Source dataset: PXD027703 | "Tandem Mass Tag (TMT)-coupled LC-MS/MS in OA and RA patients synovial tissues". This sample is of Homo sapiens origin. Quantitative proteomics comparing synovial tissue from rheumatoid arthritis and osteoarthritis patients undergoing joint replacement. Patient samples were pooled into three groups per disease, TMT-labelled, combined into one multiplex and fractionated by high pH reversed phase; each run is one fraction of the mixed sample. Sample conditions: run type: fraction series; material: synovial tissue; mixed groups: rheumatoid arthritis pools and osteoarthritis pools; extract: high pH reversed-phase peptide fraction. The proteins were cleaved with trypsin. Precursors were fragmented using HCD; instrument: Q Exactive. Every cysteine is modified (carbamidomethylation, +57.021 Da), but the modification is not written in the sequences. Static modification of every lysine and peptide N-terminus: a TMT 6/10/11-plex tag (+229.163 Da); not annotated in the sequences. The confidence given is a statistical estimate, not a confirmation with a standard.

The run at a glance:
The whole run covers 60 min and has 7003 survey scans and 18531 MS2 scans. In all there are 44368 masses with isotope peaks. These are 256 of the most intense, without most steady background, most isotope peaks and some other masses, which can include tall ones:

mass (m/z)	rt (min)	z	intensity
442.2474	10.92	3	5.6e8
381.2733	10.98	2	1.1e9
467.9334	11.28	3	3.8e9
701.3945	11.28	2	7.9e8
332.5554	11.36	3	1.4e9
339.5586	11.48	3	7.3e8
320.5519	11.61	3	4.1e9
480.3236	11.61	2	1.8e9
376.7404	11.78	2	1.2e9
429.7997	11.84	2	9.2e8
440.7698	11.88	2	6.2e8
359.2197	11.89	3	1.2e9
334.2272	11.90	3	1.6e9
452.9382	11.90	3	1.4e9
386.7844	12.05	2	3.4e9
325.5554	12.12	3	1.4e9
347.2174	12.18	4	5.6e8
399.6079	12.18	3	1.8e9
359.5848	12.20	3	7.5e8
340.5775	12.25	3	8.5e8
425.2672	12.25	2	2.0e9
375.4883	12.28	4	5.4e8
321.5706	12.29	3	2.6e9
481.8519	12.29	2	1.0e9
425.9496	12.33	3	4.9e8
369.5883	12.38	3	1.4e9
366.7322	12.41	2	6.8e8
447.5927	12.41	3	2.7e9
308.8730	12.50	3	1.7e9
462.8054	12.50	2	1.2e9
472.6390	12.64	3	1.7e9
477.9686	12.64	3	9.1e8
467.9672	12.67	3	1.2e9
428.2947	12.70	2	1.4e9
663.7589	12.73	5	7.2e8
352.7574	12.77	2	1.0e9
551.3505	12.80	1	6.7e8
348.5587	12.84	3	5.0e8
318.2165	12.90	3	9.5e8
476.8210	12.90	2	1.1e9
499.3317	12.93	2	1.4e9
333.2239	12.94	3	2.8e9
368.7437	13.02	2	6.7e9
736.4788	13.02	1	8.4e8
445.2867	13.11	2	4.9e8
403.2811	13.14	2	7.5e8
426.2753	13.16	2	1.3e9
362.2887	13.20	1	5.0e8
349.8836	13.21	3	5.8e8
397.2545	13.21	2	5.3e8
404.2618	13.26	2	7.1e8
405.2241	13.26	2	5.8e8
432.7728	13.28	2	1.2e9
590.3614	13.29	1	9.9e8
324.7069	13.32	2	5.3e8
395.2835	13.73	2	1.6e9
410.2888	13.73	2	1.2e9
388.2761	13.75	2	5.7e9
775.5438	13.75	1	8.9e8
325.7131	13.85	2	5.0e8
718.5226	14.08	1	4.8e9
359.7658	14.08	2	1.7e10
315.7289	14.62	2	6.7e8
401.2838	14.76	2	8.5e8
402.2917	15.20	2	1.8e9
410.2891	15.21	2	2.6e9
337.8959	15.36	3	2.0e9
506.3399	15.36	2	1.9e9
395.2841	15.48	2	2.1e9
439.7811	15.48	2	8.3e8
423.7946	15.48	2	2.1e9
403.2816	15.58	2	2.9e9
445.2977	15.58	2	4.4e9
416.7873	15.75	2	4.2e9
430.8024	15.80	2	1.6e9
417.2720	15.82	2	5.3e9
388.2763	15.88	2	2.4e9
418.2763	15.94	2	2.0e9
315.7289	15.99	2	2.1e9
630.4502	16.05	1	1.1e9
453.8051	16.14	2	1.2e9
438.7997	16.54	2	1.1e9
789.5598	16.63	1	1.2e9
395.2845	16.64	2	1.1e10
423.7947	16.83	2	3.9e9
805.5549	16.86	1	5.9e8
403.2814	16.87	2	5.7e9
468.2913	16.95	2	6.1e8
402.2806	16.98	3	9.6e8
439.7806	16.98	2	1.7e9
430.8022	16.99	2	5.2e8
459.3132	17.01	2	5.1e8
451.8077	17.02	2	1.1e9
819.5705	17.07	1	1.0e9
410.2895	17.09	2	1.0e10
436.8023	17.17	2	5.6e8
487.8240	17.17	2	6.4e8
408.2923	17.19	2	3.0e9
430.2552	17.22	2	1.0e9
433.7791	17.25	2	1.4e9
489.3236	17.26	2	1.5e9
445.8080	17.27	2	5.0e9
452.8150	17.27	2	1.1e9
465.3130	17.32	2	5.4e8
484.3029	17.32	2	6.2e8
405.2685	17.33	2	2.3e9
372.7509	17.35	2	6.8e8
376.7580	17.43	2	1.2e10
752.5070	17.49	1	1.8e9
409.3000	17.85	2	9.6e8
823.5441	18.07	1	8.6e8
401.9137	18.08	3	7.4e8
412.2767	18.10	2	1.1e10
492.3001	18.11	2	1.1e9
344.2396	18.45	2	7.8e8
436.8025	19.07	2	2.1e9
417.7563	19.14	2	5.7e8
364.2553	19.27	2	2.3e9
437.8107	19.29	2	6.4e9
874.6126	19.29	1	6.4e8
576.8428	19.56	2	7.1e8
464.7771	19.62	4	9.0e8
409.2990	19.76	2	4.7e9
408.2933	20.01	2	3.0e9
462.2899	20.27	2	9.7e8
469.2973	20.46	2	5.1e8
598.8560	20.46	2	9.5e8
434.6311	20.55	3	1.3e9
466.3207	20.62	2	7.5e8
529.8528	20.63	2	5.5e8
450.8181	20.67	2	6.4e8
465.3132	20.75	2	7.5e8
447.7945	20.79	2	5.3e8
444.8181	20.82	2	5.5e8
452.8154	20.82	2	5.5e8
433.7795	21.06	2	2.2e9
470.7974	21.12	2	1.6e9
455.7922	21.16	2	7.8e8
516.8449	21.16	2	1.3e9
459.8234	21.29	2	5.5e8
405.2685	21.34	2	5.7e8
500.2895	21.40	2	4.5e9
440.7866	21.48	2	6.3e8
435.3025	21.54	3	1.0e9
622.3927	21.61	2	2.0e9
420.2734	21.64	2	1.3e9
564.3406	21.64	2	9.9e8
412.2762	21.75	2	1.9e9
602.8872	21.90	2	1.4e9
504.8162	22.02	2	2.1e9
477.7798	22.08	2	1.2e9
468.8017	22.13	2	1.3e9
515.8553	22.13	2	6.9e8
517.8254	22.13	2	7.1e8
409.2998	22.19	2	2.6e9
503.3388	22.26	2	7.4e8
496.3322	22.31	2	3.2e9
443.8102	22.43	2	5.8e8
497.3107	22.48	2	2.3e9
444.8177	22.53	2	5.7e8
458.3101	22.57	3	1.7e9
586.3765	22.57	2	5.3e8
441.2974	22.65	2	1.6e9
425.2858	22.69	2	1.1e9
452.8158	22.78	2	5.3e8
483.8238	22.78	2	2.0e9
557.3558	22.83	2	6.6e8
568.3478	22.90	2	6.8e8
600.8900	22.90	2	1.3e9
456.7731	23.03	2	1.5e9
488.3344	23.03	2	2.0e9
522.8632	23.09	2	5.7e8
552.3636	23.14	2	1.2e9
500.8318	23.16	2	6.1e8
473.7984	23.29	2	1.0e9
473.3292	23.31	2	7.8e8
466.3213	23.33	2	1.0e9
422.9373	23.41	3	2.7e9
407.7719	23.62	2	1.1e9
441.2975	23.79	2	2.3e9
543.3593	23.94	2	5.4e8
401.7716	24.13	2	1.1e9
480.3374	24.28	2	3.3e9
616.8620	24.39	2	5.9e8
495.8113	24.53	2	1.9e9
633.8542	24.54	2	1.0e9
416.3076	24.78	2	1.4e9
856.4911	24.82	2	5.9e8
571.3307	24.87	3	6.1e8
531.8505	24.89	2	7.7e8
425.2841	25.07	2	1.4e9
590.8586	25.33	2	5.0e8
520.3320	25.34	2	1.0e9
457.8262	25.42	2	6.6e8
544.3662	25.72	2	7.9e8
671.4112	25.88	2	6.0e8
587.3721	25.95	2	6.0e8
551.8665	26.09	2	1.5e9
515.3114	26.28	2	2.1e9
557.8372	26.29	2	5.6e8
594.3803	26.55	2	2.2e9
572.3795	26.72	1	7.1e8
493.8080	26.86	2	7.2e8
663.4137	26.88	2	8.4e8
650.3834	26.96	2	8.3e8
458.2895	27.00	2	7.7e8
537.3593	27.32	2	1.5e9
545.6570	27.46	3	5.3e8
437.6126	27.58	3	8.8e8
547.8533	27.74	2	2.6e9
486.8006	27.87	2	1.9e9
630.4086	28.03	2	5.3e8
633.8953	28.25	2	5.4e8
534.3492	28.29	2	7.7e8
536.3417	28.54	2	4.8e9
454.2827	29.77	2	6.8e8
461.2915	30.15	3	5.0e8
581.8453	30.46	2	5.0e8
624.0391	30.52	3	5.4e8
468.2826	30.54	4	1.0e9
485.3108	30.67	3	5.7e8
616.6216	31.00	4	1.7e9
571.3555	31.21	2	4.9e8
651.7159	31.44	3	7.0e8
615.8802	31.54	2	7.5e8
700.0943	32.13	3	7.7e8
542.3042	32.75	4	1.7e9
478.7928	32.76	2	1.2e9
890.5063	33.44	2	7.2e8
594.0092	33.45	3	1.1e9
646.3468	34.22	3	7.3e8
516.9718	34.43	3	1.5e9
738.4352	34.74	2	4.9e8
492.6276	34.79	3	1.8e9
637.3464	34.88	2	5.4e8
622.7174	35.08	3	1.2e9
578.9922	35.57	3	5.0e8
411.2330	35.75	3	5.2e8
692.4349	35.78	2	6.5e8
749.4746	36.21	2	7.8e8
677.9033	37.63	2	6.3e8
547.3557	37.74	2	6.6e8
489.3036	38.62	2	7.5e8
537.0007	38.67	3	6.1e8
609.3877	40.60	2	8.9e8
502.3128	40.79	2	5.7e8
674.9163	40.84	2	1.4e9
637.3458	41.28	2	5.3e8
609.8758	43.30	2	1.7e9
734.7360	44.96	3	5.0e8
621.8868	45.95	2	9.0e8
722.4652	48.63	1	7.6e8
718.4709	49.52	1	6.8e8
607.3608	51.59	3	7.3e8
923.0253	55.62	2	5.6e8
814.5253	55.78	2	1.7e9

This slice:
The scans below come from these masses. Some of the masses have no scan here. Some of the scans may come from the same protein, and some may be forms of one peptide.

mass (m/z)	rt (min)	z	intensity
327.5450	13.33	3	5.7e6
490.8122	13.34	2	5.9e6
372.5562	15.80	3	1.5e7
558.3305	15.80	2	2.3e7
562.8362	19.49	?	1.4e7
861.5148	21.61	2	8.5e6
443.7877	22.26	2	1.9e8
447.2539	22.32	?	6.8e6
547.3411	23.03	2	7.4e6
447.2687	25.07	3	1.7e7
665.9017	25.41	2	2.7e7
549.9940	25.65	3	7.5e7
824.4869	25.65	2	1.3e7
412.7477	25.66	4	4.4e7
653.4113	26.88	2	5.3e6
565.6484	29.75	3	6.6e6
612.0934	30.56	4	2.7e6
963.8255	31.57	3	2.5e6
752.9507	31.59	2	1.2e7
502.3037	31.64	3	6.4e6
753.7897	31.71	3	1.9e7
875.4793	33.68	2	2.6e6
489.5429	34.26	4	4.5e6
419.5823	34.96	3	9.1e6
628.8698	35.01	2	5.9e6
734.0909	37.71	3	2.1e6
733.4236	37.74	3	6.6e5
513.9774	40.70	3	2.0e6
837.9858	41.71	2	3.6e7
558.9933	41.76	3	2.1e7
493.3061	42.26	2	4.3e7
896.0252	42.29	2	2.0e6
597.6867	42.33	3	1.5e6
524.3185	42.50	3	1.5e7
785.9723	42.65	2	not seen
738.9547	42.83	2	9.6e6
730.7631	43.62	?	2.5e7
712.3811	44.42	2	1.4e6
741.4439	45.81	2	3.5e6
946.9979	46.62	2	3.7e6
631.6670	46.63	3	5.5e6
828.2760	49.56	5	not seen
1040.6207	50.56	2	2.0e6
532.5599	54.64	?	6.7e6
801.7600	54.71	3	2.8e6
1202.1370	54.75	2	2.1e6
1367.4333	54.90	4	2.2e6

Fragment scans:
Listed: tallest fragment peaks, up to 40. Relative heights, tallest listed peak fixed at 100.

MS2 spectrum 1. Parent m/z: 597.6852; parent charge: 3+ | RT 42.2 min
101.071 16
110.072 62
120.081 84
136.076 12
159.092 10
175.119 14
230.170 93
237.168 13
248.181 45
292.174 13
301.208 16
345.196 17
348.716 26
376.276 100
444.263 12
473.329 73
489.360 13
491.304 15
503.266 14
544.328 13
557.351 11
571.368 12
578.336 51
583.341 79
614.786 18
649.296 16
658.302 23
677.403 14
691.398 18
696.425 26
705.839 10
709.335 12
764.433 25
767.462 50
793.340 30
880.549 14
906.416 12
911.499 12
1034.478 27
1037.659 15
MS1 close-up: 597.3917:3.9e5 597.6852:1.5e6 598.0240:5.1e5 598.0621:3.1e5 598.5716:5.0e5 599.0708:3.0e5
Matched peaks:
m/z 376.276: y1 +K
m/z 491.304: y2 +D
m/z 578.336: y3 +S
m/z 677.403: y4 +V
m/z 764.433: y5 +S
m/z 911.499: y6 +F
m/z 301.208: b1 +A
m/z 583.341: b4 +PGQ
m/z 696.425: b5 +L
m/z 767.462: b6 +A
m/z 880.549: b7 +L
m/z 101.071: imm Q
m/z 120.081: imm F
m/z 230.170: tag ion
Interpretation: APGQLALFSVSDK (almost certain)
Source protein: Bifunctional purine biosynthesis protein ATIC (ATIC, P31939)

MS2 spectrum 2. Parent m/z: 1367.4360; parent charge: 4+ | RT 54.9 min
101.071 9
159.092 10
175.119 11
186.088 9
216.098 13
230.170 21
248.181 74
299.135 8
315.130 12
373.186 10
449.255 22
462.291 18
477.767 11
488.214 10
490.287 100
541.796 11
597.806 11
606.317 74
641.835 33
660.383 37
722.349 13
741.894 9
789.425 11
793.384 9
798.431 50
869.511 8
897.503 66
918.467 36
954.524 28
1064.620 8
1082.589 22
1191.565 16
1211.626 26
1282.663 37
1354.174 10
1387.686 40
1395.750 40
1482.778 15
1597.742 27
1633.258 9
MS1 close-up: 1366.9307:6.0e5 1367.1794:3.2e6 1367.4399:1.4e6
Matched peaks: none made
Interpretation: no confident match

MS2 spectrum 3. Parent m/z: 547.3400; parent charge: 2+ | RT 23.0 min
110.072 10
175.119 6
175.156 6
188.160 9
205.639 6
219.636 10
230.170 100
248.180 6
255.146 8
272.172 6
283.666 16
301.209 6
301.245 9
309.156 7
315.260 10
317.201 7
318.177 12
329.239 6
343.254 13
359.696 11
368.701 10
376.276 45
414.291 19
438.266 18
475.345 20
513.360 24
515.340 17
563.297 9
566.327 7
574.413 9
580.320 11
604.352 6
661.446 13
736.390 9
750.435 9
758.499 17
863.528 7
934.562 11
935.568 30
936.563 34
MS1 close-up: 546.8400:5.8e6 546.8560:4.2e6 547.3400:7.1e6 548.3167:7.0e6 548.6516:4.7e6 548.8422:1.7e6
Matched peaks:
m/z 175.119: y1 +R
m/z 272.172: y2 +P
m/z 580.320: y5 +PPN
m/z 343.254: b1 +L
m/z 414.291: b2 +A
m/z 513.360: b3 +V
m/z 255.146: y2-NH3
m/z 563.297: y5-NH3
m/z 315.260: a1
m/z 230.170: tag ion
Interpretation: LAVPPNPR isolated at M+1 (almost certain)
Source protein: LRRN4 C-terminal-like protein (LRRN4CL, Q8ND94)

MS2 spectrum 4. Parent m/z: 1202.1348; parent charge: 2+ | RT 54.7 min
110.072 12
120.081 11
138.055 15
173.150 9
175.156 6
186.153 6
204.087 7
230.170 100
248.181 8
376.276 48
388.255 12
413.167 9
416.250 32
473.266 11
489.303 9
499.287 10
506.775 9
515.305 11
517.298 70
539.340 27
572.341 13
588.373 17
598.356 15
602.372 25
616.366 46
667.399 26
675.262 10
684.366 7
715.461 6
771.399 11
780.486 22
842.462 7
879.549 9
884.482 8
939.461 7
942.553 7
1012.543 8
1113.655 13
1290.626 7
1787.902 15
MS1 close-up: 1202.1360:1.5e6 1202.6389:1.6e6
Matched peaks:
m/z 376.276: y1 +K
m/z 539.340: y2 +Y
m/z 667.399: y3 +Q
m/z 780.486: y4 +I
m/z 879.549: y5 +V
m/z 1113.655: y7 +SF
m/z 1787.902: y13
m/z 416.250: b1 +W
m/z 517.298: b2 +T
m/z 616.366: b3 +V
m/z 842.462: b5 +PE
m/z 1290.626: b9
m/z 499.287: b2-H2O
m/z 598.356: b3-H2O
m/z 388.255: a1
m/z 489.303: a2
m/z 588.373: a3
m/z 413.167: int PEGE
m/z 675.262: int PEGEFD
m/z 120.081: imm F
m/z 230.170: tag ion
Interpretation: WTVPEGEFDSFVIQYK (almost certain)
Source protein: Tenascin-X (TNXB, P22105)

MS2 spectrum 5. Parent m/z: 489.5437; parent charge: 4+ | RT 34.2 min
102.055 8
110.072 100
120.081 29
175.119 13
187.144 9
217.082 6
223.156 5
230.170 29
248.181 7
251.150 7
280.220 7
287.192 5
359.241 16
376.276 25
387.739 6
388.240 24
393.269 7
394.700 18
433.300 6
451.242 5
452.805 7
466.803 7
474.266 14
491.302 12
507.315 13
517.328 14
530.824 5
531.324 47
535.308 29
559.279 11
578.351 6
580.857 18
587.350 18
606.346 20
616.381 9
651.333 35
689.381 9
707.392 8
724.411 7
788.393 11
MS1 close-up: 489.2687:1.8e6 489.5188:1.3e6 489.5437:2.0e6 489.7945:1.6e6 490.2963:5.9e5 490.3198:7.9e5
Matched peaks:
m/z 175.119: y1 +R
m/z 359.241: y3 +LA
m/z 474.266: y4 +D
m/z 587.350: y5 +L
m/z 724.411: y6 +H
m/z 393.269: b3++ +KPT
m/z 466.803: b4++ +F
m/z 531.324: b5++ +E
m/z 580.857: b6++ +V
m/z 616.381: b7++ +A
m/z 707.392: y6-NH3
m/z 223.156: int HL-CO
m/z 251.150: int HL
m/z 102.055: imm E
m/z 110.072: imm H
m/z 120.081: imm F
m/z 230.170: tag ion
Interpretation: KPTFEVAHLDLAR (almost certain)
Source protein: Antiviral innate immune response effector IFIT1 (IFIT1, P09914)

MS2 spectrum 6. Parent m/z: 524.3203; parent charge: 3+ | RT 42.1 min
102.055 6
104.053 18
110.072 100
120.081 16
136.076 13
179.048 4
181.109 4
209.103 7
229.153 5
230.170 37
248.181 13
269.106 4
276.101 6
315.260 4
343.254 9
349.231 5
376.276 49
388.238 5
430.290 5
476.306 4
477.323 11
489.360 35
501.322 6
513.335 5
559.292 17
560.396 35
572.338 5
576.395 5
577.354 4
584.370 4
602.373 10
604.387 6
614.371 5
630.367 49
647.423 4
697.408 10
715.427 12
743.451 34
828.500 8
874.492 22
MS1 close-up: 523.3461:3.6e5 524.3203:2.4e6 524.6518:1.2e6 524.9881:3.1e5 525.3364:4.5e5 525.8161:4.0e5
Matched peaks:
m/z 376.276: y1 +K
m/z 489.360: y2 +L
m/z 560.396: y3 +A
m/z 349.231: y4++ +H
m/z 828.500: y5 +M
m/z 343.254: b1 +I
m/z 501.322: b3 +TG
m/z 630.367: b4 +E
m/z 743.451: b5 +I
m/z 874.492: b6 +M
m/z 315.260: a1
m/z 602.373: a4
m/z 181.109: int HA-CO
m/z 209.103: int HA
m/z 269.106: int MH
m/z 102.055: imm E
m/z 104.053: imm M
m/z 110.072: imm H
m/z 230.170: tag ion
Interpretation: ITGEIMHALK (almost certain)
Source protein: PDZ and LIM domain protein 7 (PDLIM7, Q9NR12)

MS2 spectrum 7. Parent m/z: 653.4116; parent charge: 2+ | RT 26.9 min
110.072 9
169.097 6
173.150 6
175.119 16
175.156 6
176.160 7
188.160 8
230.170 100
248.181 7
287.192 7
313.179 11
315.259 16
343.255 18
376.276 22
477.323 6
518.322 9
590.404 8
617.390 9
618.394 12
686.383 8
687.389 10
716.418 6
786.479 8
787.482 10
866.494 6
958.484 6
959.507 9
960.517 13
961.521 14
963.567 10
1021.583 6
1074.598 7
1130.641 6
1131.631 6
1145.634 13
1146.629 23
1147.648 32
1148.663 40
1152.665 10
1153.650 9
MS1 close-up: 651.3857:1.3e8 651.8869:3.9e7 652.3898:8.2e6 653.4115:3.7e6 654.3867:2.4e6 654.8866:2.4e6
Matched peaks:
m/z 376.276: y1 +K
m/z 477.323: y2 +T
m/z 590.404: y3 +L
m/z 963.567: y7
m/z 343.255: b1 +L
m/z 716.418: b5
m/z 315.259: a1
m/z 230.170: tag ion
Interpretation: LGSQTLTK (almost certain)
Source protein: GTPase IMAP family member 2 (GIMAP2, Q9UG22)

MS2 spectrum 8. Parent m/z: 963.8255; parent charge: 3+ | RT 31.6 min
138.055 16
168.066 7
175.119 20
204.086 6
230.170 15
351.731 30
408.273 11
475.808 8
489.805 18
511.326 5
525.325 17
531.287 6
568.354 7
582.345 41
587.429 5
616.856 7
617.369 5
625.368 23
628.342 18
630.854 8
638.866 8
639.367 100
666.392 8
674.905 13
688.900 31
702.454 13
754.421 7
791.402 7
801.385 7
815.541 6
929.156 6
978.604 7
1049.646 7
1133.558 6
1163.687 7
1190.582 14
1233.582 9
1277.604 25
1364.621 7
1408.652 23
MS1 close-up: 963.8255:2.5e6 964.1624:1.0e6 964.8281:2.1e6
Matched peaks:
m/z 175.119: y1 +R
m/z 587.429: b1 +K
m/z 702.454: b2 +D
m/z 351.731: b2++
m/z 815.541: b3 +L
m/z 408.273: b3++
m/z 978.604: b4 +Y
m/z 489.805: b4++
m/z 639.367: b7-H2O++
m/z 688.900: b8-H2O++
m/z 230.170: tag ion
Interpretation: KDLYTN(+0.98)TVLSGGTTM(+15.99)YPGMAHR isolated at M+1 (less likely); alternatively KDLYTNTVLSGGTTMYP(+15.99)GMAHR isolated at M+2 (less likely)
Source protein: POTE ankyrin domain family member E (POTEE, Q6S8J3) (or a close relative), if the peptide is right

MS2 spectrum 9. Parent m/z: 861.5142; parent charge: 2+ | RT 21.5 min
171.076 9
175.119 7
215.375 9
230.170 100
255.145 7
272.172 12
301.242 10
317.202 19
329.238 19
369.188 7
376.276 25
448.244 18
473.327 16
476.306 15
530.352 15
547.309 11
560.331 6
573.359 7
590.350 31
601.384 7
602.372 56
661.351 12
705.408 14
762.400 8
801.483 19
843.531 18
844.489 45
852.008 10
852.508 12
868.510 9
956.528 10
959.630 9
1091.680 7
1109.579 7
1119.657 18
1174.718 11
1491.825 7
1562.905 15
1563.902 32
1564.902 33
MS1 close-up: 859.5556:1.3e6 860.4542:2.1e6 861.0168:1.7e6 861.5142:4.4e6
Matched peaks:
m/z 376.276: y1 +K
m/z 602.372: y3 +PE
m/z 959.630: y4 +K
m/z 1174.718: y6 +NT
m/z 317.202: b1 +S
m/z 448.244: b2 +M
m/z 547.309: b3 +V
m/z 661.351: b4 +N
m/z 762.400: b5 +T
m/z 1119.657: b6 +K
m/z 560.331: b6++
m/z 852.008: prec-H2O++
m/z 852.508: prec-NH3++
m/z 573.359: int NTK
m/z 230.170: tag ion
Interpretation: SMVNTKPEK isolated at M+1 (almost certain)
Source protein: Hsp90 co-chaperone Cdc37 (CDC37, Q16543)

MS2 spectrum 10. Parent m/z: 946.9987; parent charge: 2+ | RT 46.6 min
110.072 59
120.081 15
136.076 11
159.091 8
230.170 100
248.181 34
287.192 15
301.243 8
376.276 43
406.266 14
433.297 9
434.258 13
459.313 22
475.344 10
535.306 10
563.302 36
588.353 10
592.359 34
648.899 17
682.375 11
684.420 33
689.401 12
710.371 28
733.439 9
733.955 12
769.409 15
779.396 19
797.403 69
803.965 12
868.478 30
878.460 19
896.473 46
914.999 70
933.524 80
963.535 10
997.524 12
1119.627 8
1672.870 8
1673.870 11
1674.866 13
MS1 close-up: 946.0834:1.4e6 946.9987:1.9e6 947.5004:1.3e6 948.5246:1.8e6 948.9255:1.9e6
Matched peaks:
m/z 376.276: y1 +K
m/z 997.524: y6
m/z 287.192: b1 +G
m/z 434.258: b2 +F
m/z 563.302: b3 +E
m/z 710.371: b4 +F
m/z 797.403: b5 +S
m/z 896.473: b6 +V
m/z 459.313: y2-CH4SO
m/z 588.353: y3-CH4SO
m/z 689.401: y4-CH4SO
m/z 933.524: y6-CH4SO
m/z 1119.627: y8-CH4SO
m/z 779.396: b5-H2O
m/z 878.460: b6-H2O
m/z 406.266: a2
m/z 535.306: a3
m/z 682.375: a4
m/z 769.409: a5
m/z 868.478: a6
m/z 914.999: prec-CH4SO++
m/z 120.081: imm F
m/z 230.170: tag ion
Interpretation: GFEFSVPFTEM(+15.99)K (almost certain)
Source protein: Tenascin-X (TNXB, P22105)

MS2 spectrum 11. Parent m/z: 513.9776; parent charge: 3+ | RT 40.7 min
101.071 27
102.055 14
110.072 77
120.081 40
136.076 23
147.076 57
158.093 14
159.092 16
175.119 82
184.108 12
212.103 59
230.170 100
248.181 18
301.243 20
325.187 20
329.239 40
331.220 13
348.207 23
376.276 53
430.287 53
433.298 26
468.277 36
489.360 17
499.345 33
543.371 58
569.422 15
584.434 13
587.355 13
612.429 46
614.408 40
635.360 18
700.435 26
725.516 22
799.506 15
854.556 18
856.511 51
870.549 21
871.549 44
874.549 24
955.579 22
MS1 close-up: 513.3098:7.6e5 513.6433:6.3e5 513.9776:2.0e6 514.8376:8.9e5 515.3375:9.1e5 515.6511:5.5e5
Matched peaks:
m/z 175.119: y1 +R
m/z 331.220: b1 +T
m/z 468.277: b2 +H
m/z 348.207: b4++ +NL
m/z 158.093: y1-NH3
m/z 110.072: imm H
m/z 230.170: tag ion
Interpretation: THNLKAGPSR isolated at M+1 (more likely than not); alternatively VTLTCKGFR (less likely)
Source protein: Glycerol-3-phosphate dehydrogenase, mitochondrial (GPD2, P43304), if the peptide is right

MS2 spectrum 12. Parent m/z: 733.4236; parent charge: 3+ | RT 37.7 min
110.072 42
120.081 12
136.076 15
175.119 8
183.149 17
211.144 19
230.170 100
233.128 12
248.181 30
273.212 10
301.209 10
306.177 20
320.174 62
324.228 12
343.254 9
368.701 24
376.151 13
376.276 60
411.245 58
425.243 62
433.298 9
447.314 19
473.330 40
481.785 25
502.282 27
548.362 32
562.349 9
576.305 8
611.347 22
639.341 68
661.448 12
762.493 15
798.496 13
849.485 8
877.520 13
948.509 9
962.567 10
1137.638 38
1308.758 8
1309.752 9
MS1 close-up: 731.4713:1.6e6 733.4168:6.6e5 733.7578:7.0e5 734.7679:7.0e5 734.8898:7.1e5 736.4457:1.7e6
Matched peaks:
m/z 376.276: y1 +K
m/z 447.314: y2 +A
m/z 548.362: y3 +T
m/z 661.448: y4 +L
m/z 762.493: y5 +T
m/z 877.520: y6 +D
m/z 1137.638: y8 +PY
m/z 502.282: b4
m/z 639.341: b5 +H
m/z 320.174: b5++
m/z 368.701: b6++ +P
m/z 849.485: b7 +L
m/z 425.243: b7++
m/z 962.567: b8 +L
m/z 481.785: b8++
m/z 611.347: a5
m/z 183.149: int PL-CO
m/z 211.144: int PL
m/z 324.228: int PLL
m/z 376.151: int PYD
m/z 110.072: imm H
m/z 136.076: imm Y
m/z 230.170: tag ion
Interpretation: GGGTHPLLVPYDTLTAK (almost certain)
Source protein: Ryanodine receptor 1 (RYR1, P21817)

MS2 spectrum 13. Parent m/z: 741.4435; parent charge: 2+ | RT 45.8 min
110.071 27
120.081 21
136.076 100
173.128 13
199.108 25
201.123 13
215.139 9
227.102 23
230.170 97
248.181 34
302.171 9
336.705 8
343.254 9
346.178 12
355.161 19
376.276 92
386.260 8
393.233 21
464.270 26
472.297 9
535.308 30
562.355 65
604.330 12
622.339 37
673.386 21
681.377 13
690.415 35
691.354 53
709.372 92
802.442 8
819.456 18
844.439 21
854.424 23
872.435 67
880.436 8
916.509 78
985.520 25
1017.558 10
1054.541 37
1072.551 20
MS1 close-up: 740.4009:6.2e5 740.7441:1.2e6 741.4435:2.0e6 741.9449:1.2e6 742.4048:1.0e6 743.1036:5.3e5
Matched peaks:
m/z 376.276: y1 +K
m/z 343.254: b1 +L
m/z 472.297: b2 +E
m/z 880.436: b5 +MYN
m/z 136.076: imm Y
m/z 230.170: tag ion
Interpretation: LEMYNILK (almost certain)
Source protein: Threonine--tRNA ligase 1, cytoplasmic (TARS1, P26639)

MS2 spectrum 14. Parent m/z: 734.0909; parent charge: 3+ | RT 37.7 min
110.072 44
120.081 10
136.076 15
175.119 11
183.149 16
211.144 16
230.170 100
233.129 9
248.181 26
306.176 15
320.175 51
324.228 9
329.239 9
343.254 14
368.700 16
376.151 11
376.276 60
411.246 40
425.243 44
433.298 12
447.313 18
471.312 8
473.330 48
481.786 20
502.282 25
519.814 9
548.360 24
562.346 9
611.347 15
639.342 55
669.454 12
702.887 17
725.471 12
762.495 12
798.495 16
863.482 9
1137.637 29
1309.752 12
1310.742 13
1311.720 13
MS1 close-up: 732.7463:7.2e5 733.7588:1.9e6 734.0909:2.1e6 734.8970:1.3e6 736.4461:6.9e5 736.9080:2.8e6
Matched peaks:
m/z 376.276: y1 +K
m/z 447.313: y2 +A
m/z 548.360: y3 +T
m/z 762.495: y5 +TL
m/z 1137.637: y8 +PYD
m/z 502.282: b4
m/z 639.342: b5 +H
m/z 320.175: b5++
m/z 368.700: b6++ +P
m/z 425.243: b7++ +L
m/z 481.786: b8++ +L
m/z 611.347: a5
m/z 183.149: int PL-CO
m/z 211.144: int PL
m/z 324.228: int PLL
m/z 376.151: int PYD
m/z 110.072: imm H
m/z 136.076: imm Y
m/z 230.170: tag ion
Interpretation: GGGTHPLLVPYDTLTAK isolated at M+2 (almost certain)
Source protein: Ryanodine receptor 1 (RYR1, P21817)

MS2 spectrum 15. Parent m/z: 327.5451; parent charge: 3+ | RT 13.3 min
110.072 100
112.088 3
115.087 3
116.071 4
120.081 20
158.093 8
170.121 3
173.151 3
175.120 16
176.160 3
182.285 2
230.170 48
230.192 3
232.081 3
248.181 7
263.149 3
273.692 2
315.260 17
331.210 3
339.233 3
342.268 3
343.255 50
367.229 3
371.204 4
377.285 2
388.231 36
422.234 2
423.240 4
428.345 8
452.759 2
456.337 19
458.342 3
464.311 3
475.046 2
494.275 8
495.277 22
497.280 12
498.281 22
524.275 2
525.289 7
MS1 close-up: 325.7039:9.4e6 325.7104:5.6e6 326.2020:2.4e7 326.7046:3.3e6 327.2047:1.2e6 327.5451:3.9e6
Matched peaks:
m/z 175.120: y1 +R
m/z 331.210: y3 +GV
m/z 388.231: y4 +G
m/z 525.289: y5 +H
m/z 263.149: y5++
m/z 343.255: b1 +L
m/z 456.337: b2 +I
m/z 158.093: y1-NH3
m/z 371.204: y4-NH3
m/z 315.260: a1
m/z 428.345: a2
m/z 110.072: imm H
m/z 112.088: imm R-NH3
m/z 230.170: tag ion
Interpretation: LIHGGVR (almost certain)
Source protein: Glycerol-3-phosphate dehydrogenase, mitochondrial (GPD2, P43304)

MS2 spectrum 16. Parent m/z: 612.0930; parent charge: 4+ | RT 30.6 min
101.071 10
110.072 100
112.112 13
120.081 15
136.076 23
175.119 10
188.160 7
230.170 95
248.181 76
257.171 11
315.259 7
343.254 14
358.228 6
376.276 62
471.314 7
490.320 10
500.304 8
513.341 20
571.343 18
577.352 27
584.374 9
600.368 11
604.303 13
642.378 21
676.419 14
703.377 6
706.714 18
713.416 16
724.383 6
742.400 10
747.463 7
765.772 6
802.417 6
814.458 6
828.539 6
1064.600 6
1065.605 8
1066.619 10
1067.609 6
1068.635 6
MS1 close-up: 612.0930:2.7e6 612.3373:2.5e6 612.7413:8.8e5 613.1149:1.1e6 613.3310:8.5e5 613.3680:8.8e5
Matched peaks:
m/z 376.276: y1 +K
m/z 490.320: y2 +N
m/z 577.352: y3 +S
m/z 676.419: y4 +V
m/z 747.463: y5 +A
m/z 358.228: b1 +Q
m/z 500.304: b3 +AA
m/z 571.343: b4 +A
m/z 642.378: b5 +A
m/z 713.416: b6 +A
m/z 814.458: b7 +T
m/z 101.071: imm Q
m/z 230.170: tag ion
Interpretation: QAAAAATQTIAASQNAAVSNK (almost certain)
Source protein: Talin-2 (TLN2, Q9Y4G6)

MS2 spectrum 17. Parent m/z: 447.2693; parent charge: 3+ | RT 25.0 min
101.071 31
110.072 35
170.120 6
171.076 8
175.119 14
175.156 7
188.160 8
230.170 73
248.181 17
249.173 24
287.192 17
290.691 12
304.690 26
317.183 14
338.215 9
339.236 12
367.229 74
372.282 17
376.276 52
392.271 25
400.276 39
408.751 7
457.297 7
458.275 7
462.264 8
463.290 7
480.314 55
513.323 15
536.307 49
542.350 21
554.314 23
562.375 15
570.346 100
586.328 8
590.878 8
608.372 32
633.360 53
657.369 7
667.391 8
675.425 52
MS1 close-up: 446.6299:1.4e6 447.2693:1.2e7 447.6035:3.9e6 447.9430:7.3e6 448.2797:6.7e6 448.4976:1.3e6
Matched peaks:
m/z 376.276: y1 +K
m/z 536.307: y2 +C
m/z 633.360: y3 +P
m/z 317.183: y3++
m/z 367.229: b1 +H
m/z 480.314: b2 +L
m/z 608.372: b3 +Q
m/z 304.690: b3++
m/z 339.236: a1
m/z 101.071: imm Q
m/z 110.072: imm H
m/z 230.170: tag ion
Interpretation: HLQVPCK (almost certain)
Source protein: LRRN4 C-terminal-like protein (LRRN4CL, Q8ND94)

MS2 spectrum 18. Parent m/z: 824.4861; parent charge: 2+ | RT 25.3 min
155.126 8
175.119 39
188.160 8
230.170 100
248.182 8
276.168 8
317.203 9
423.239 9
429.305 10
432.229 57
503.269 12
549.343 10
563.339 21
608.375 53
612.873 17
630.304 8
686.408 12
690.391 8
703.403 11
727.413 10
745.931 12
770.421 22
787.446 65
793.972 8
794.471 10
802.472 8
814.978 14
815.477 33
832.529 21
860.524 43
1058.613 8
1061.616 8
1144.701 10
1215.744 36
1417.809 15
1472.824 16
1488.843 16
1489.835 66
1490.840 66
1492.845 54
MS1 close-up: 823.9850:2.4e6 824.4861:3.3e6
Matched peaks:
m/z 175.119: y1 +R
m/z 276.168: y2 +T
m/z 423.239: y3 +F
m/z 690.391: y6 +PAV
m/z 787.446: y7 +P
m/z 1144.701: y8 +K
m/z 1215.744: y9 +A
m/z 608.375: y9++
m/z 317.203: b1 +S
m/z 432.229: b2 +D
m/z 503.269: b3 +A
m/z 860.524: b4 +K
m/z 563.339: b7++ +PPA
m/z 612.873: b8++ +V
m/z 686.408: b9++ +F
m/z 770.421: y7-NH3
m/z 832.529: a4
m/z 814.978: prec-H2O++
m/z 815.477: prec-NH3++
m/z 429.305: int AK
m/z 230.170: tag ion
Interpretation: SDAKPPAVFTR isolated at M+1 (almost certain)
Source protein: Chymase (CMA1, P23946)

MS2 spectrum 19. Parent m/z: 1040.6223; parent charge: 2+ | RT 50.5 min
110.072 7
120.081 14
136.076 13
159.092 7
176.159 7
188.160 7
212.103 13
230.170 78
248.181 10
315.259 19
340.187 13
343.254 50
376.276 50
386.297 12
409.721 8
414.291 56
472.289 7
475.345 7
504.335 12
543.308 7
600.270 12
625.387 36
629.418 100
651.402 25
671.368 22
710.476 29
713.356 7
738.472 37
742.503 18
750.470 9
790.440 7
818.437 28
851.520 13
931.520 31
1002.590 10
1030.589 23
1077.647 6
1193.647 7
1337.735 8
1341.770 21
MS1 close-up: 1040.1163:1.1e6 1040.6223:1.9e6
Matched peaks:
m/z 376.276: y1 +K
m/z 475.345: y2 +V
m/z 629.418: y4 +PG
m/z 742.503: y5 +L
m/z 1002.590: y7 +ME
m/z 1341.770: y10 +PLE
m/z 343.254: b1 +L
m/z 414.291: b2 +A
m/z 625.387: b4 +PN
m/z 738.472: b5 +I
m/z 1077.647: b8 +PLE
m/z 1337.735: b10 +ME
m/z 315.259: a1
m/z 386.297: a2
m/z 710.476: a5
m/z 212.103: int PN
m/z 340.187: int PLE
m/z 600.270: int PLEME
m/z 713.356: int PLEMEL
m/z 230.170: tag ion
Interpretation: LAPNIPLEMELPGVK isolated at M+1 (almost certain)
Source protein: PDZ and LIM domain protein 3 (PDLIM3, Q53GG5)

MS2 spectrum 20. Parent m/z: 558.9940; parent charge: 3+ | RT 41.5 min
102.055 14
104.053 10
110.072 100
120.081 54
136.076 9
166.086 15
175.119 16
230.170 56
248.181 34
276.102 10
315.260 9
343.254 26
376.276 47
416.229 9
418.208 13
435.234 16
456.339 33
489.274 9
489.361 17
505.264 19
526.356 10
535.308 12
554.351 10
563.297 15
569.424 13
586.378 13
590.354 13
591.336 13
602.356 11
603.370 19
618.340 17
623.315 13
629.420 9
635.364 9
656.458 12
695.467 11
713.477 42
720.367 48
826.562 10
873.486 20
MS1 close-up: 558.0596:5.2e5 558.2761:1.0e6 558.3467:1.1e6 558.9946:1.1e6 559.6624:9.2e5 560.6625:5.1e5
Matched peaks:
m/z 175.119: y1 +R
m/z 435.234: y3 +PY
m/z 623.315: y5 +ST
m/z 720.367: y6 +P
m/z 343.254: b1 +I
m/z 456.339: b2 +L
m/z 569.424: b3 +I
m/z 656.458: b4 +S
m/z 713.477: b5 +G
m/z 826.562: b6 +L
m/z 418.208: y3-NH3
m/z 695.467: b5-H2O
m/z 315.260: a1
m/z 102.055: imm E
m/z 136.076: imm Y
m/z 230.170: tag ion
Interpretation: ILISGLEPSTPYR (almost certain)
Source protein: Tenascin-X (TNXB, P22105) (or a close relative)

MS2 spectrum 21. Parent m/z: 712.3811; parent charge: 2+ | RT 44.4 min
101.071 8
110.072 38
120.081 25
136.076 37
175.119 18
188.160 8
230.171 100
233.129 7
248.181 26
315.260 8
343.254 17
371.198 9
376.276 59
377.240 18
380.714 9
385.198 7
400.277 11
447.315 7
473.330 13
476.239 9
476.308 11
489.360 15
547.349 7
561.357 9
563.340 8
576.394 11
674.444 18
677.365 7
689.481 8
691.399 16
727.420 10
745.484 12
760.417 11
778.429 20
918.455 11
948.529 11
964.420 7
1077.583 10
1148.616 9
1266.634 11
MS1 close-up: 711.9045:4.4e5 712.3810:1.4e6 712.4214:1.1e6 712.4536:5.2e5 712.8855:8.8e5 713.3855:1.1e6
Matched peaks:
m/z 175.119: y1 +R
m/z 948.529: y9
m/z 476.239: b2 +MD
m/z 918.455: b7
m/z 120.081: imm F
m/z 230.171: tag ion
Interpretation: MDASLGNLFAR (highly likely)
Source protein: Protein FAM3C (FAM3C, Q92520)

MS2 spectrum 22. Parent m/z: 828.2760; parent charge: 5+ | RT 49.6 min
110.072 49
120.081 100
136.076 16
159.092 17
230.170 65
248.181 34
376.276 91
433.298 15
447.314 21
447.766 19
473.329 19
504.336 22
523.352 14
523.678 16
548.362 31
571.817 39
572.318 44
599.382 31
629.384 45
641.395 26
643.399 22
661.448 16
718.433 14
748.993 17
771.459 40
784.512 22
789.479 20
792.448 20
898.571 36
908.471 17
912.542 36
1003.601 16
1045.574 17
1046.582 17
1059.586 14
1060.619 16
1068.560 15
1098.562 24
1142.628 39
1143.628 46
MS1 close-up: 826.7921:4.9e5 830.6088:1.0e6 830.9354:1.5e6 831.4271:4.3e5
Matched peaks:
m/z 376.276: y1 +K
m/z 718.433: y4 +LND
m/z 789.479: y5 +A
m/z 1003.601: y7 +TL
m/z 748.993: b7++
m/z 784.512: b8++ +A
m/z 523.352: b8+++
m/z 898.571: b10++ +LD
m/z 599.382: b10+++
m/z 771.459: y5-H2O
m/z 110.072: imm H
m/z 230.170: tag ion
Interpretation: KKPEQVVALDAQNIVAVSCGEAHTLALNDK isolated at M+2 (about even)
Source protein: Probable E3 ubiquitin-protein ligase HERC4 (HERC4, Q5GLZ8), if the peptide is right

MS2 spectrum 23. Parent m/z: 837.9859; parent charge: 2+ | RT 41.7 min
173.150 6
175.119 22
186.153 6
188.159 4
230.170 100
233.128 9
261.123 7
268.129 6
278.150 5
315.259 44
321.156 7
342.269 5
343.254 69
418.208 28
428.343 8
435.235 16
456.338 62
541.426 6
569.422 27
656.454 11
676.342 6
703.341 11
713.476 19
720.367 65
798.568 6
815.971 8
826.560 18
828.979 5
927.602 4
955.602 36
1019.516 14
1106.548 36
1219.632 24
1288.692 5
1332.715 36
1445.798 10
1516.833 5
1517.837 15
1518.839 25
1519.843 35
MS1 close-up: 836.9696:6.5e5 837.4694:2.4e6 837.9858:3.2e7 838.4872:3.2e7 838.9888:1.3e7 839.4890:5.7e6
Same neutral mass as scan 20, in a different charge state and at about the same time. Recurring here: that scan's b2, b3, b4, b5, b6, y1, y3 and y6.
Matched peaks:
m/z 175.119: y1 +R
m/z 435.235: y3 +PY
m/z 720.367: y6 +PST
m/z 1019.516: y9 +GLE
m/z 1106.548: y10 +S
m/z 1219.632: y11 +I
m/z 1332.715: y12 +L
m/z 343.254: b1 +I
m/z 456.338: b2 +L
m/z 569.422: b3 +I
m/z 656.454: b4 +S
m/z 713.476: b5 +G
m/z 826.560: b6 +L
m/z 955.602: b7 +E
m/z 321.156: y2-NH3
m/z 418.208: y3-NH3
m/z 703.341: y6-NH3
m/z 315.259: a1
m/z 428.343: a2
m/z 541.426: a3
m/z 798.568: a6
m/z 927.602: a7
m/z 828.979: prec-H2O++
m/z 233.128: int PY-CO
m/z 261.123: int PY
m/z 230.170: tag ion
Interpretation: ILISGLEPSTPYR (almost certain)
Source protein: Tenascin-X (TNXB, P22105) (or a close relative)

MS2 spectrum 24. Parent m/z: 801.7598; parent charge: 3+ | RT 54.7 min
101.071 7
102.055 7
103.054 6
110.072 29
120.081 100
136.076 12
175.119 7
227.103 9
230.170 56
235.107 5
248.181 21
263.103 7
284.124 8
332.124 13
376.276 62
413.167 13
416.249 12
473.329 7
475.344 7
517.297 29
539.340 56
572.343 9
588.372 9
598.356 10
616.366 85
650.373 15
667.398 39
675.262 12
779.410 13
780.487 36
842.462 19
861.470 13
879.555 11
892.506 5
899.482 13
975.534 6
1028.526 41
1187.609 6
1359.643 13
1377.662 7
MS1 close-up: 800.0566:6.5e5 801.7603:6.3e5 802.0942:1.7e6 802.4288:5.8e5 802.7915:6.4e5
The same neutral mass as scan 4, in a different charge state and at about the same time. Recurring here: that scan's b2, b3, b5, y1, y2, y3, y4 and y5.
Matched peaks:
m/z 376.276: y1 +K
m/z 539.340: y2 +Y
m/z 667.398: y3 +Q
m/z 780.487: y4 +I
m/z 879.555: y5 +V
m/z 416.249: b1 +W
m/z 517.297: b2 +T
m/z 616.366: b3 +V
m/z 842.462: b5 +PE
m/z 899.482: b6 +G
m/z 1028.526: b7 +E
m/z 1377.662: b10 +FDS
m/z 650.373: y3-NH3
m/z 598.356: b3-H2O
m/z 1359.643: b10-H2O
m/z 588.372: a3
m/z 227.103: int PE
m/z 235.107: int SF
m/z 263.103: int FD
m/z 284.124: int PEG
m/z 413.167: int PEGE
m/z 675.262: int PEGEFD
m/z 101.071: imm Q
m/z 102.055: imm E
m/z 120.081: imm F
m/z 136.076: imm Y
m/z 230.170: tag ion
Interpretation: WTVPEGEFDSFVIQYK (almost certain)
Source protein: Tenascin-X (TNXB, P22105)

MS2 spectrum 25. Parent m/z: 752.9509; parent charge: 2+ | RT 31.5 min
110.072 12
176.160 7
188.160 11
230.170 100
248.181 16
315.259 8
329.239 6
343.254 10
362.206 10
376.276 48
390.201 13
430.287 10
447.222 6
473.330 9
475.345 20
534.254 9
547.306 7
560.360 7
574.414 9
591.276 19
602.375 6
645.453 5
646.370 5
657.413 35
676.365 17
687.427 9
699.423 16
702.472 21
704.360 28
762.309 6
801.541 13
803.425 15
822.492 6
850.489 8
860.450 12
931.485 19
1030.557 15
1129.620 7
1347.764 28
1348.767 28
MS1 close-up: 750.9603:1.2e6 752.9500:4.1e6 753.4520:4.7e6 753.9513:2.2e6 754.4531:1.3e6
Matched peaks:
m/z 376.276: y1 +K
m/z 475.345: y2 +V
m/z 574.414: y3 +V
m/z 645.453: y4 +A
m/z 702.472: y5 +G
m/z 801.541: y6 +V
m/z 390.201: b1 +C
m/z 447.222: b2 +G
m/z 534.254: b3 +S
m/z 591.276: b4 +G
m/z 704.360: b5 +I
m/z 803.425: b6 +V
m/z 860.450: b7 +G
m/z 931.485: b8 +A
m/z 1030.557: b9 +V
m/z 1129.620: b10 +V
m/z 362.206: a1
m/z 676.365: a5
m/z 230.170: tag ion
Interpretation: CGSGIVGAVVK (almost certain)
Source protein: PDZ and LIM domain protein 3 (PDLIM3, Q53GG5)

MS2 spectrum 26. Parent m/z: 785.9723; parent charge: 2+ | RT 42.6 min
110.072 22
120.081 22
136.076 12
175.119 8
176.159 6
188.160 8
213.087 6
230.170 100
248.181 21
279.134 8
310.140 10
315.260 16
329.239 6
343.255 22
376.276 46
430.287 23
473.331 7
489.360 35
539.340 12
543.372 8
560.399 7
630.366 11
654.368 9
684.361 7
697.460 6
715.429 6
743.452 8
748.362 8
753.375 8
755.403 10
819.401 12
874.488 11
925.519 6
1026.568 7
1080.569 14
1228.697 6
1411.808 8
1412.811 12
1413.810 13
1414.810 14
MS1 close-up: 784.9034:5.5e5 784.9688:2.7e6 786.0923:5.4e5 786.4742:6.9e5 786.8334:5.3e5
The same neutral mass as scan 6, in a different charge state. Shared peaks include scan 6's b1, b4, b5, b6, y1, y2 and y3.
Matched peaks:
m/z 376.276: y1 +K
m/z 489.360: y2 +L
m/z 560.399: y3 +A
m/z 697.460: y4 +H
m/z 1228.697: y9
m/z 343.255: b1 +I
m/z 630.366: b4 +TGE
m/z 743.452: b5 +I
m/z 874.488: b6 +M
m/z 543.372: y3-NH3
m/z 315.260: a1
m/z 473.331: a3
m/z 110.072: imm H
m/z 230.170: tag ion
Interpretation: ITGEIMHALK (almost certain)
Source protein: PDZ and LIM domain protein 7 (PDLIM7, Q9NR12)

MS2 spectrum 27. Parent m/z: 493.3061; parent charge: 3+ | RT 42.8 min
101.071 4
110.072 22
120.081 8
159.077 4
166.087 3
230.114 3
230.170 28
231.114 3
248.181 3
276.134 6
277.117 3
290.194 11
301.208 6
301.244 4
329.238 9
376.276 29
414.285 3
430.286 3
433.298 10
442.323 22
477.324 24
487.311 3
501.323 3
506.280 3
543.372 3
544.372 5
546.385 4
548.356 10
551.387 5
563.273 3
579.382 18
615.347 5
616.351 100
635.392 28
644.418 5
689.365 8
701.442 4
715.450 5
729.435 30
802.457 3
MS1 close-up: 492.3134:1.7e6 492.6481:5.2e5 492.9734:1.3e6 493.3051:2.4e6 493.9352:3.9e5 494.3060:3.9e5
Matched peaks:
m/z 376.276: y1 +K
m/z 477.324: y2 +T
m/z 548.356: y3 +A
m/z 635.392: y4 +S
m/z 301.208: b1 +A
m/z 501.323: b3 +LS
m/z 616.351: b4 +D
m/z 729.435: b5 +L
m/z 701.442: a5
m/z 159.077: int SA
m/z 230.170: tag ion
Interpretation: ALSDLISATK isolated at M+1 (almost certain)
Source protein: Talin-2 (TLN2, Q9Y4G6)

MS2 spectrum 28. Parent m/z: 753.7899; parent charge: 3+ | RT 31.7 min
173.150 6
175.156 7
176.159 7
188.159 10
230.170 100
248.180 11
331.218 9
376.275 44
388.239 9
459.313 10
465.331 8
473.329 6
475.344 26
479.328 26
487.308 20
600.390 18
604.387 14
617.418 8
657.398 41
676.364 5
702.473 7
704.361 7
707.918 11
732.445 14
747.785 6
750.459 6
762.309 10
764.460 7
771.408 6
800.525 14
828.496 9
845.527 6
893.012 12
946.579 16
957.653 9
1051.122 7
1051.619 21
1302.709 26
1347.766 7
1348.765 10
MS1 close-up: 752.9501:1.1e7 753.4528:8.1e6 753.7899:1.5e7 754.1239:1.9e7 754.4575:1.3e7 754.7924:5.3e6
Matched peaks:
m/z 376.275: y1 +K
m/z 475.344: y2 +V
m/z 604.387: y3 +E
m/z 732.445: y4 +Q
m/z 845.527: y5 +L
m/z 946.579: y6 +T
m/z 1302.709: y10
m/z 331.218: b1 +T
m/z 388.239: b2 +G
m/z 487.308: b3 +V
m/z 600.390: b4 +L
m/z 957.653: b5 +K
m/z 479.328: b5++
m/z 657.398: b9++
m/z 707.918: b10++ +T
m/z 764.460: b11++ +L
m/z 828.496: b12++ +Q
m/z 893.012: b13++ +E
m/z 459.313: a3
m/z 747.785: prec-H2O+++
m/z 230.170: tag ion
Interpretation: TGVLKPGSDTLQEVK (almost certain)
Source protein: Chymase (CMA1, P23946)

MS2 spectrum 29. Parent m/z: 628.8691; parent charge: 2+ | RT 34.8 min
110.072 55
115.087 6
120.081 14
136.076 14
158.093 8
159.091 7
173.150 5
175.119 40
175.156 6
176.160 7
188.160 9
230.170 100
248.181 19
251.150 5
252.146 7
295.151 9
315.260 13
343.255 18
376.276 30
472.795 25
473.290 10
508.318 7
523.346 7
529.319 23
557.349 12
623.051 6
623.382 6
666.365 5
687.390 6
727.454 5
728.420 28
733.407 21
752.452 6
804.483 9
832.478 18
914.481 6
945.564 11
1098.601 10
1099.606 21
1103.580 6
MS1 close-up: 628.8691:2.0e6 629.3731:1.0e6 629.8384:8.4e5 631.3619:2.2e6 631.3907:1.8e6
Matched peaks:
m/z 175.119: y1 +R
m/z 728.420: y6
m/z 914.481: y8 +AD
m/z 343.255: b1 +L
m/z 529.319: b3 +AD
m/z 733.407: b5 +FG
m/z 832.478: b6 +V
m/z 945.564: b7 +L
m/z 158.093: y1-NH3
m/z 295.151: y2-NH3
m/z 315.260: a1
m/z 804.483: a6
m/z 251.150: int LH
m/z 110.072: imm H
m/z 120.081: imm F
m/z 230.170: tag ion
Interpretation: LADFGVLHR (almost certain)
Source protein: Threonine--tRNA ligase 1, cytoplasmic (TARS1, P26639)

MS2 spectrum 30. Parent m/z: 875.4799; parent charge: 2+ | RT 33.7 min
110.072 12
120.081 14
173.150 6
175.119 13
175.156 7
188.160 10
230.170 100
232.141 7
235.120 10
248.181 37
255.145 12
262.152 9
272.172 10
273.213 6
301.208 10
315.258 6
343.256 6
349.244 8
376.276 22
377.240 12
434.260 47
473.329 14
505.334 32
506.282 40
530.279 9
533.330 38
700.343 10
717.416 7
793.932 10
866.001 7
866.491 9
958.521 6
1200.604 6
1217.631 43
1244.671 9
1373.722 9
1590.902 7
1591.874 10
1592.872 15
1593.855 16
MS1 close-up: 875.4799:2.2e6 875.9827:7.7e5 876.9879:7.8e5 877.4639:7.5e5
Matched peaks:
m/z 175.119: y1 +R
m/z 272.172: y2 +P
m/z 506.282: y4 +PH
m/z 1217.631: y11
m/z 1373.722: y13 +GV
m/z 377.240: b1 +F
m/z 434.260: b2 +G
m/z 533.330: b3 +V
m/z 717.416: b5 +PS
m/z 1244.671: b10
m/z 255.145: y2-NH3
m/z 1200.604: y11-NH3
m/z 349.244: a1
m/z 505.334: a3
m/z 235.120: int PH
m/z 110.072: imm H
m/z 120.081: imm F
m/z 230.170: tag ion
Interpretation: FGVPSPSTLEPHPR (almost certain)
Source protein: Tenascin-X (TNXB, P22105) (or a close relative)

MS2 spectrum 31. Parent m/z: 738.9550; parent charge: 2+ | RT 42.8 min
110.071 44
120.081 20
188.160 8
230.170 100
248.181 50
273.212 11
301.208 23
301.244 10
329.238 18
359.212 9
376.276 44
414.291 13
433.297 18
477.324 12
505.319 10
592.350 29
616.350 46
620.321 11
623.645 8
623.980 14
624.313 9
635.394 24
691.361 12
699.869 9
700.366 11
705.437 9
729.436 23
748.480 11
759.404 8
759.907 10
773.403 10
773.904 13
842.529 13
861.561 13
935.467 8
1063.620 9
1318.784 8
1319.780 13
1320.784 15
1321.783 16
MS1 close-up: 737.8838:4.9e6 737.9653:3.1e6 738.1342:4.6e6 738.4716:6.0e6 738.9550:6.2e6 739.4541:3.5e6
Matched peaks:
m/z 376.276: y1 +K
m/z 477.324: y2 +T
m/z 635.394: y4 +SA
m/z 748.480: y5 +I
m/z 861.561: y6 +L
m/z 1063.620: y8 +SD
m/z 301.208: b1 +A
m/z 414.291: b2 +L
m/z 616.350: b4 +SD
m/z 729.436: b5 +L
m/z 273.212: a1
m/z 230.170: tag ion
Interpretation: ALSDLISATK (almost certain)
Source protein: Talin-2 (TLN2, Q9Y4G6)

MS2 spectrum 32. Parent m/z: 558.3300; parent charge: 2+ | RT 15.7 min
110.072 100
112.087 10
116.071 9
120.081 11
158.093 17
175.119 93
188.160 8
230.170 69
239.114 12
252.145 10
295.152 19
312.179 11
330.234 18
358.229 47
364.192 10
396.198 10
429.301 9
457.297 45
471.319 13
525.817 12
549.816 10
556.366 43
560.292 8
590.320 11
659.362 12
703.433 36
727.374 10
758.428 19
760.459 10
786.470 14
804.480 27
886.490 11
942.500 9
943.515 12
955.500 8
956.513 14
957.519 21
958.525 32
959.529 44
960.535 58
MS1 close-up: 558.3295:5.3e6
Matched peaks:
m/z 175.119: y1 +R
m/z 312.179: y2 +H
m/z 560.292: y4 +FT
m/z 659.362: y5 +V
m/z 758.428: y6 +V
m/z 358.229: b1 +Q
m/z 457.297: b2 +V
m/z 556.366: b3 +V
m/z 703.433: b4 +F
m/z 804.480: b5 +T
m/z 158.093: y1-NH3
m/z 295.152: y2-NH3
m/z 396.198: y3-NH3
m/z 786.470: b5-H2O
m/z 330.234: a1
m/z 429.301: a2
m/z 549.816: prec-NH3++
m/z 239.114: int TH
m/z 110.072: imm H
m/z 112.087: imm R-NH3
m/z 120.081: imm F
m/z 230.170: tag ion
Interpretation: QVVFTHR (almost certain)
Source protein: Tenascin-X (TNXB, P22105)

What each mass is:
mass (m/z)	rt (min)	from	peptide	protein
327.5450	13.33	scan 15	LIHGGVR	GPD2
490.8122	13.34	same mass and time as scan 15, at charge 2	LIHGGVR	GPD2
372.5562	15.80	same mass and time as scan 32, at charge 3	QVVFTHR	TNXB
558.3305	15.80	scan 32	QVVFTHR	TNXB
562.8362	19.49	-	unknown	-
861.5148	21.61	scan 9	SMVNTKPEK isolated at M+1	CDC37
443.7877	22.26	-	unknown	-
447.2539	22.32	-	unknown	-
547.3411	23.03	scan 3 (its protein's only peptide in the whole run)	LAVPPNPR isolated at M+1	LRRN4CL (rests on one peptide)
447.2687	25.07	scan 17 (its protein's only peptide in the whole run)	HLQVPCK	LRRN4CL (rests on one peptide)
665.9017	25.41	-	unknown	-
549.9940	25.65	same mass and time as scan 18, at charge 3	SDAKPPAVFTR isolated at M+1	CMA1
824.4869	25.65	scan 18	SDAKPPAVFTR isolated at M+1	CMA1
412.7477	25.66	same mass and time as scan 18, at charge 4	SDAKPPAVFTR isolated at M+1	CMA1
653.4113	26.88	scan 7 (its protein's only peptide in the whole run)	LGSQTLTK	GIMAP2 (rests on one peptide)
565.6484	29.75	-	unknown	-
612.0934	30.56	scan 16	QAAAAATQTIAASQNAAVSNK	TLN2
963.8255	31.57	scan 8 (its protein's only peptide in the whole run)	KDLYTN(+0.98)TVLSGGTTM(+15.99)YPGMAHR isolated at M+1 (only a guess)	POTEE (or a close relative), if the peptide is right (rests on one peptide)
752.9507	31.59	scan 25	CGSGIVGAVVK	PDLIM3
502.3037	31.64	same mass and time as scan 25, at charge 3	CGSGIVGAVVK	PDLIM3
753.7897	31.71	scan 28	TGVLKPGSDTLQEVK	CMA1
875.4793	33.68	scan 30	FGVPSPSTLEPHPR	TNXB (or a close relative)
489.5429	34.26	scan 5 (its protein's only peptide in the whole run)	KPTFEVAHLDLAR	IFIT1 (rests on one peptide)
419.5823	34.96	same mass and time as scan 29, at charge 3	LADFGVLHR	TARS1
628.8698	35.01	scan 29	LADFGVLHR	TARS1
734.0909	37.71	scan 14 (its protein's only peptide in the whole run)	GGGTHPLLVPYDTLTAK isolated at M+2	RYR1 (rests on one peptide)
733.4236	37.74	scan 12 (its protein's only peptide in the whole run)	GGGTHPLLVPYDTLTAK	RYR1 (rests on one peptide)
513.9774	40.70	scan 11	THNLKAGPSR isolated at M+1 (uncertain)	GPD2, if the peptide is right
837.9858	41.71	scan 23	ILISGLEPSTPYR	TNXB (or a close relative)
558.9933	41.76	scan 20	ILISGLEPSTPYR	TNXB (or a close relative)
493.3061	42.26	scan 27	ALSDLISATK isolated at M+1	TLN2
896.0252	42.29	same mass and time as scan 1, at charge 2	APGQLALFSVSDK	ATIC
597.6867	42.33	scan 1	APGQLALFSVSDK	ATIC
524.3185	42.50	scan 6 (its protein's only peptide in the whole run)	ITGEIMHALK	PDLIM7 (rests on one peptide)
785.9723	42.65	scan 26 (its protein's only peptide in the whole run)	ITGEIMHALK	PDLIM7 (rests on one peptide)
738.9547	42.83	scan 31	ALSDLISATK	TLN2
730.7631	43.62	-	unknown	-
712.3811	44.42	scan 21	MDASLGNLFAR	FAM3C
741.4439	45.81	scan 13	LEMYNILK	TARS1
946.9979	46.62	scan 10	GFEFSVPFTEM(+15.99)K	TNXB
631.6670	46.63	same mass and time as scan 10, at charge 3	GFEFSVPFTEM(+15.99)K	TNXB
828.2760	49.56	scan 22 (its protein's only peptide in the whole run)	KKPEQVVALDAQNIVAVSCGEAHTLALNDK isolated at M+2 (uncertain)	HERC4, if the peptide is right (rests on one peptide)
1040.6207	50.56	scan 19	LAPNIPLEMELPGVK isolated at M+1	PDLIM3
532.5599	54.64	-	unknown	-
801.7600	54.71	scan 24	WTVPEGEFDSFVIQYK	TNXB
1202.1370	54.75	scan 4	WTVPEGEFDSFVIQYK	TNXB
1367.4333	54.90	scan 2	unknown	-

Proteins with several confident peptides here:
- Scans 3 and 17: 2 peptides of LRRN4 C-terminal-like protein (LRRN4CL, Q8ND94). These scans cover residues 55-61 and 186-193 of its 238 residues.
- Scans 4, 10, 20, 23, 24, 30 and 32: 5 peptides of Tenascin-X (TNXB, P22105). These scans cover residues 70-76, 1082-1097, 3609-3621, 3689-3702 and 4220-4231 of its 4244 residues. 2 of the peptides could also come from a close relative.
- Scans 13 and 29: 2 peptides of Threonine--tRNA ligase 1, cytoplasmic (TARS1, P26639). These scans cover residues 58-65 and 434-442 of its 723 residues.
- Scans 16, 27 and 31: 2 peptides of Talin-2 (TLN2, Q9Y4G6). These scans cover residues 926-946 and 2091-2100 of its 2542 residues.
- Scans 18 and 28: 2 peptides of Chymase (CMA1, P23946). These scans cover residues 152-166 and 222-232 of its 247 residues.
- Scans 19 and 25: 2 peptides of PDZ and LIM domain protein 3 (PDLIM3, Q53GG5). These scans cover residues 170-184 and 297-307 of its 364 residues.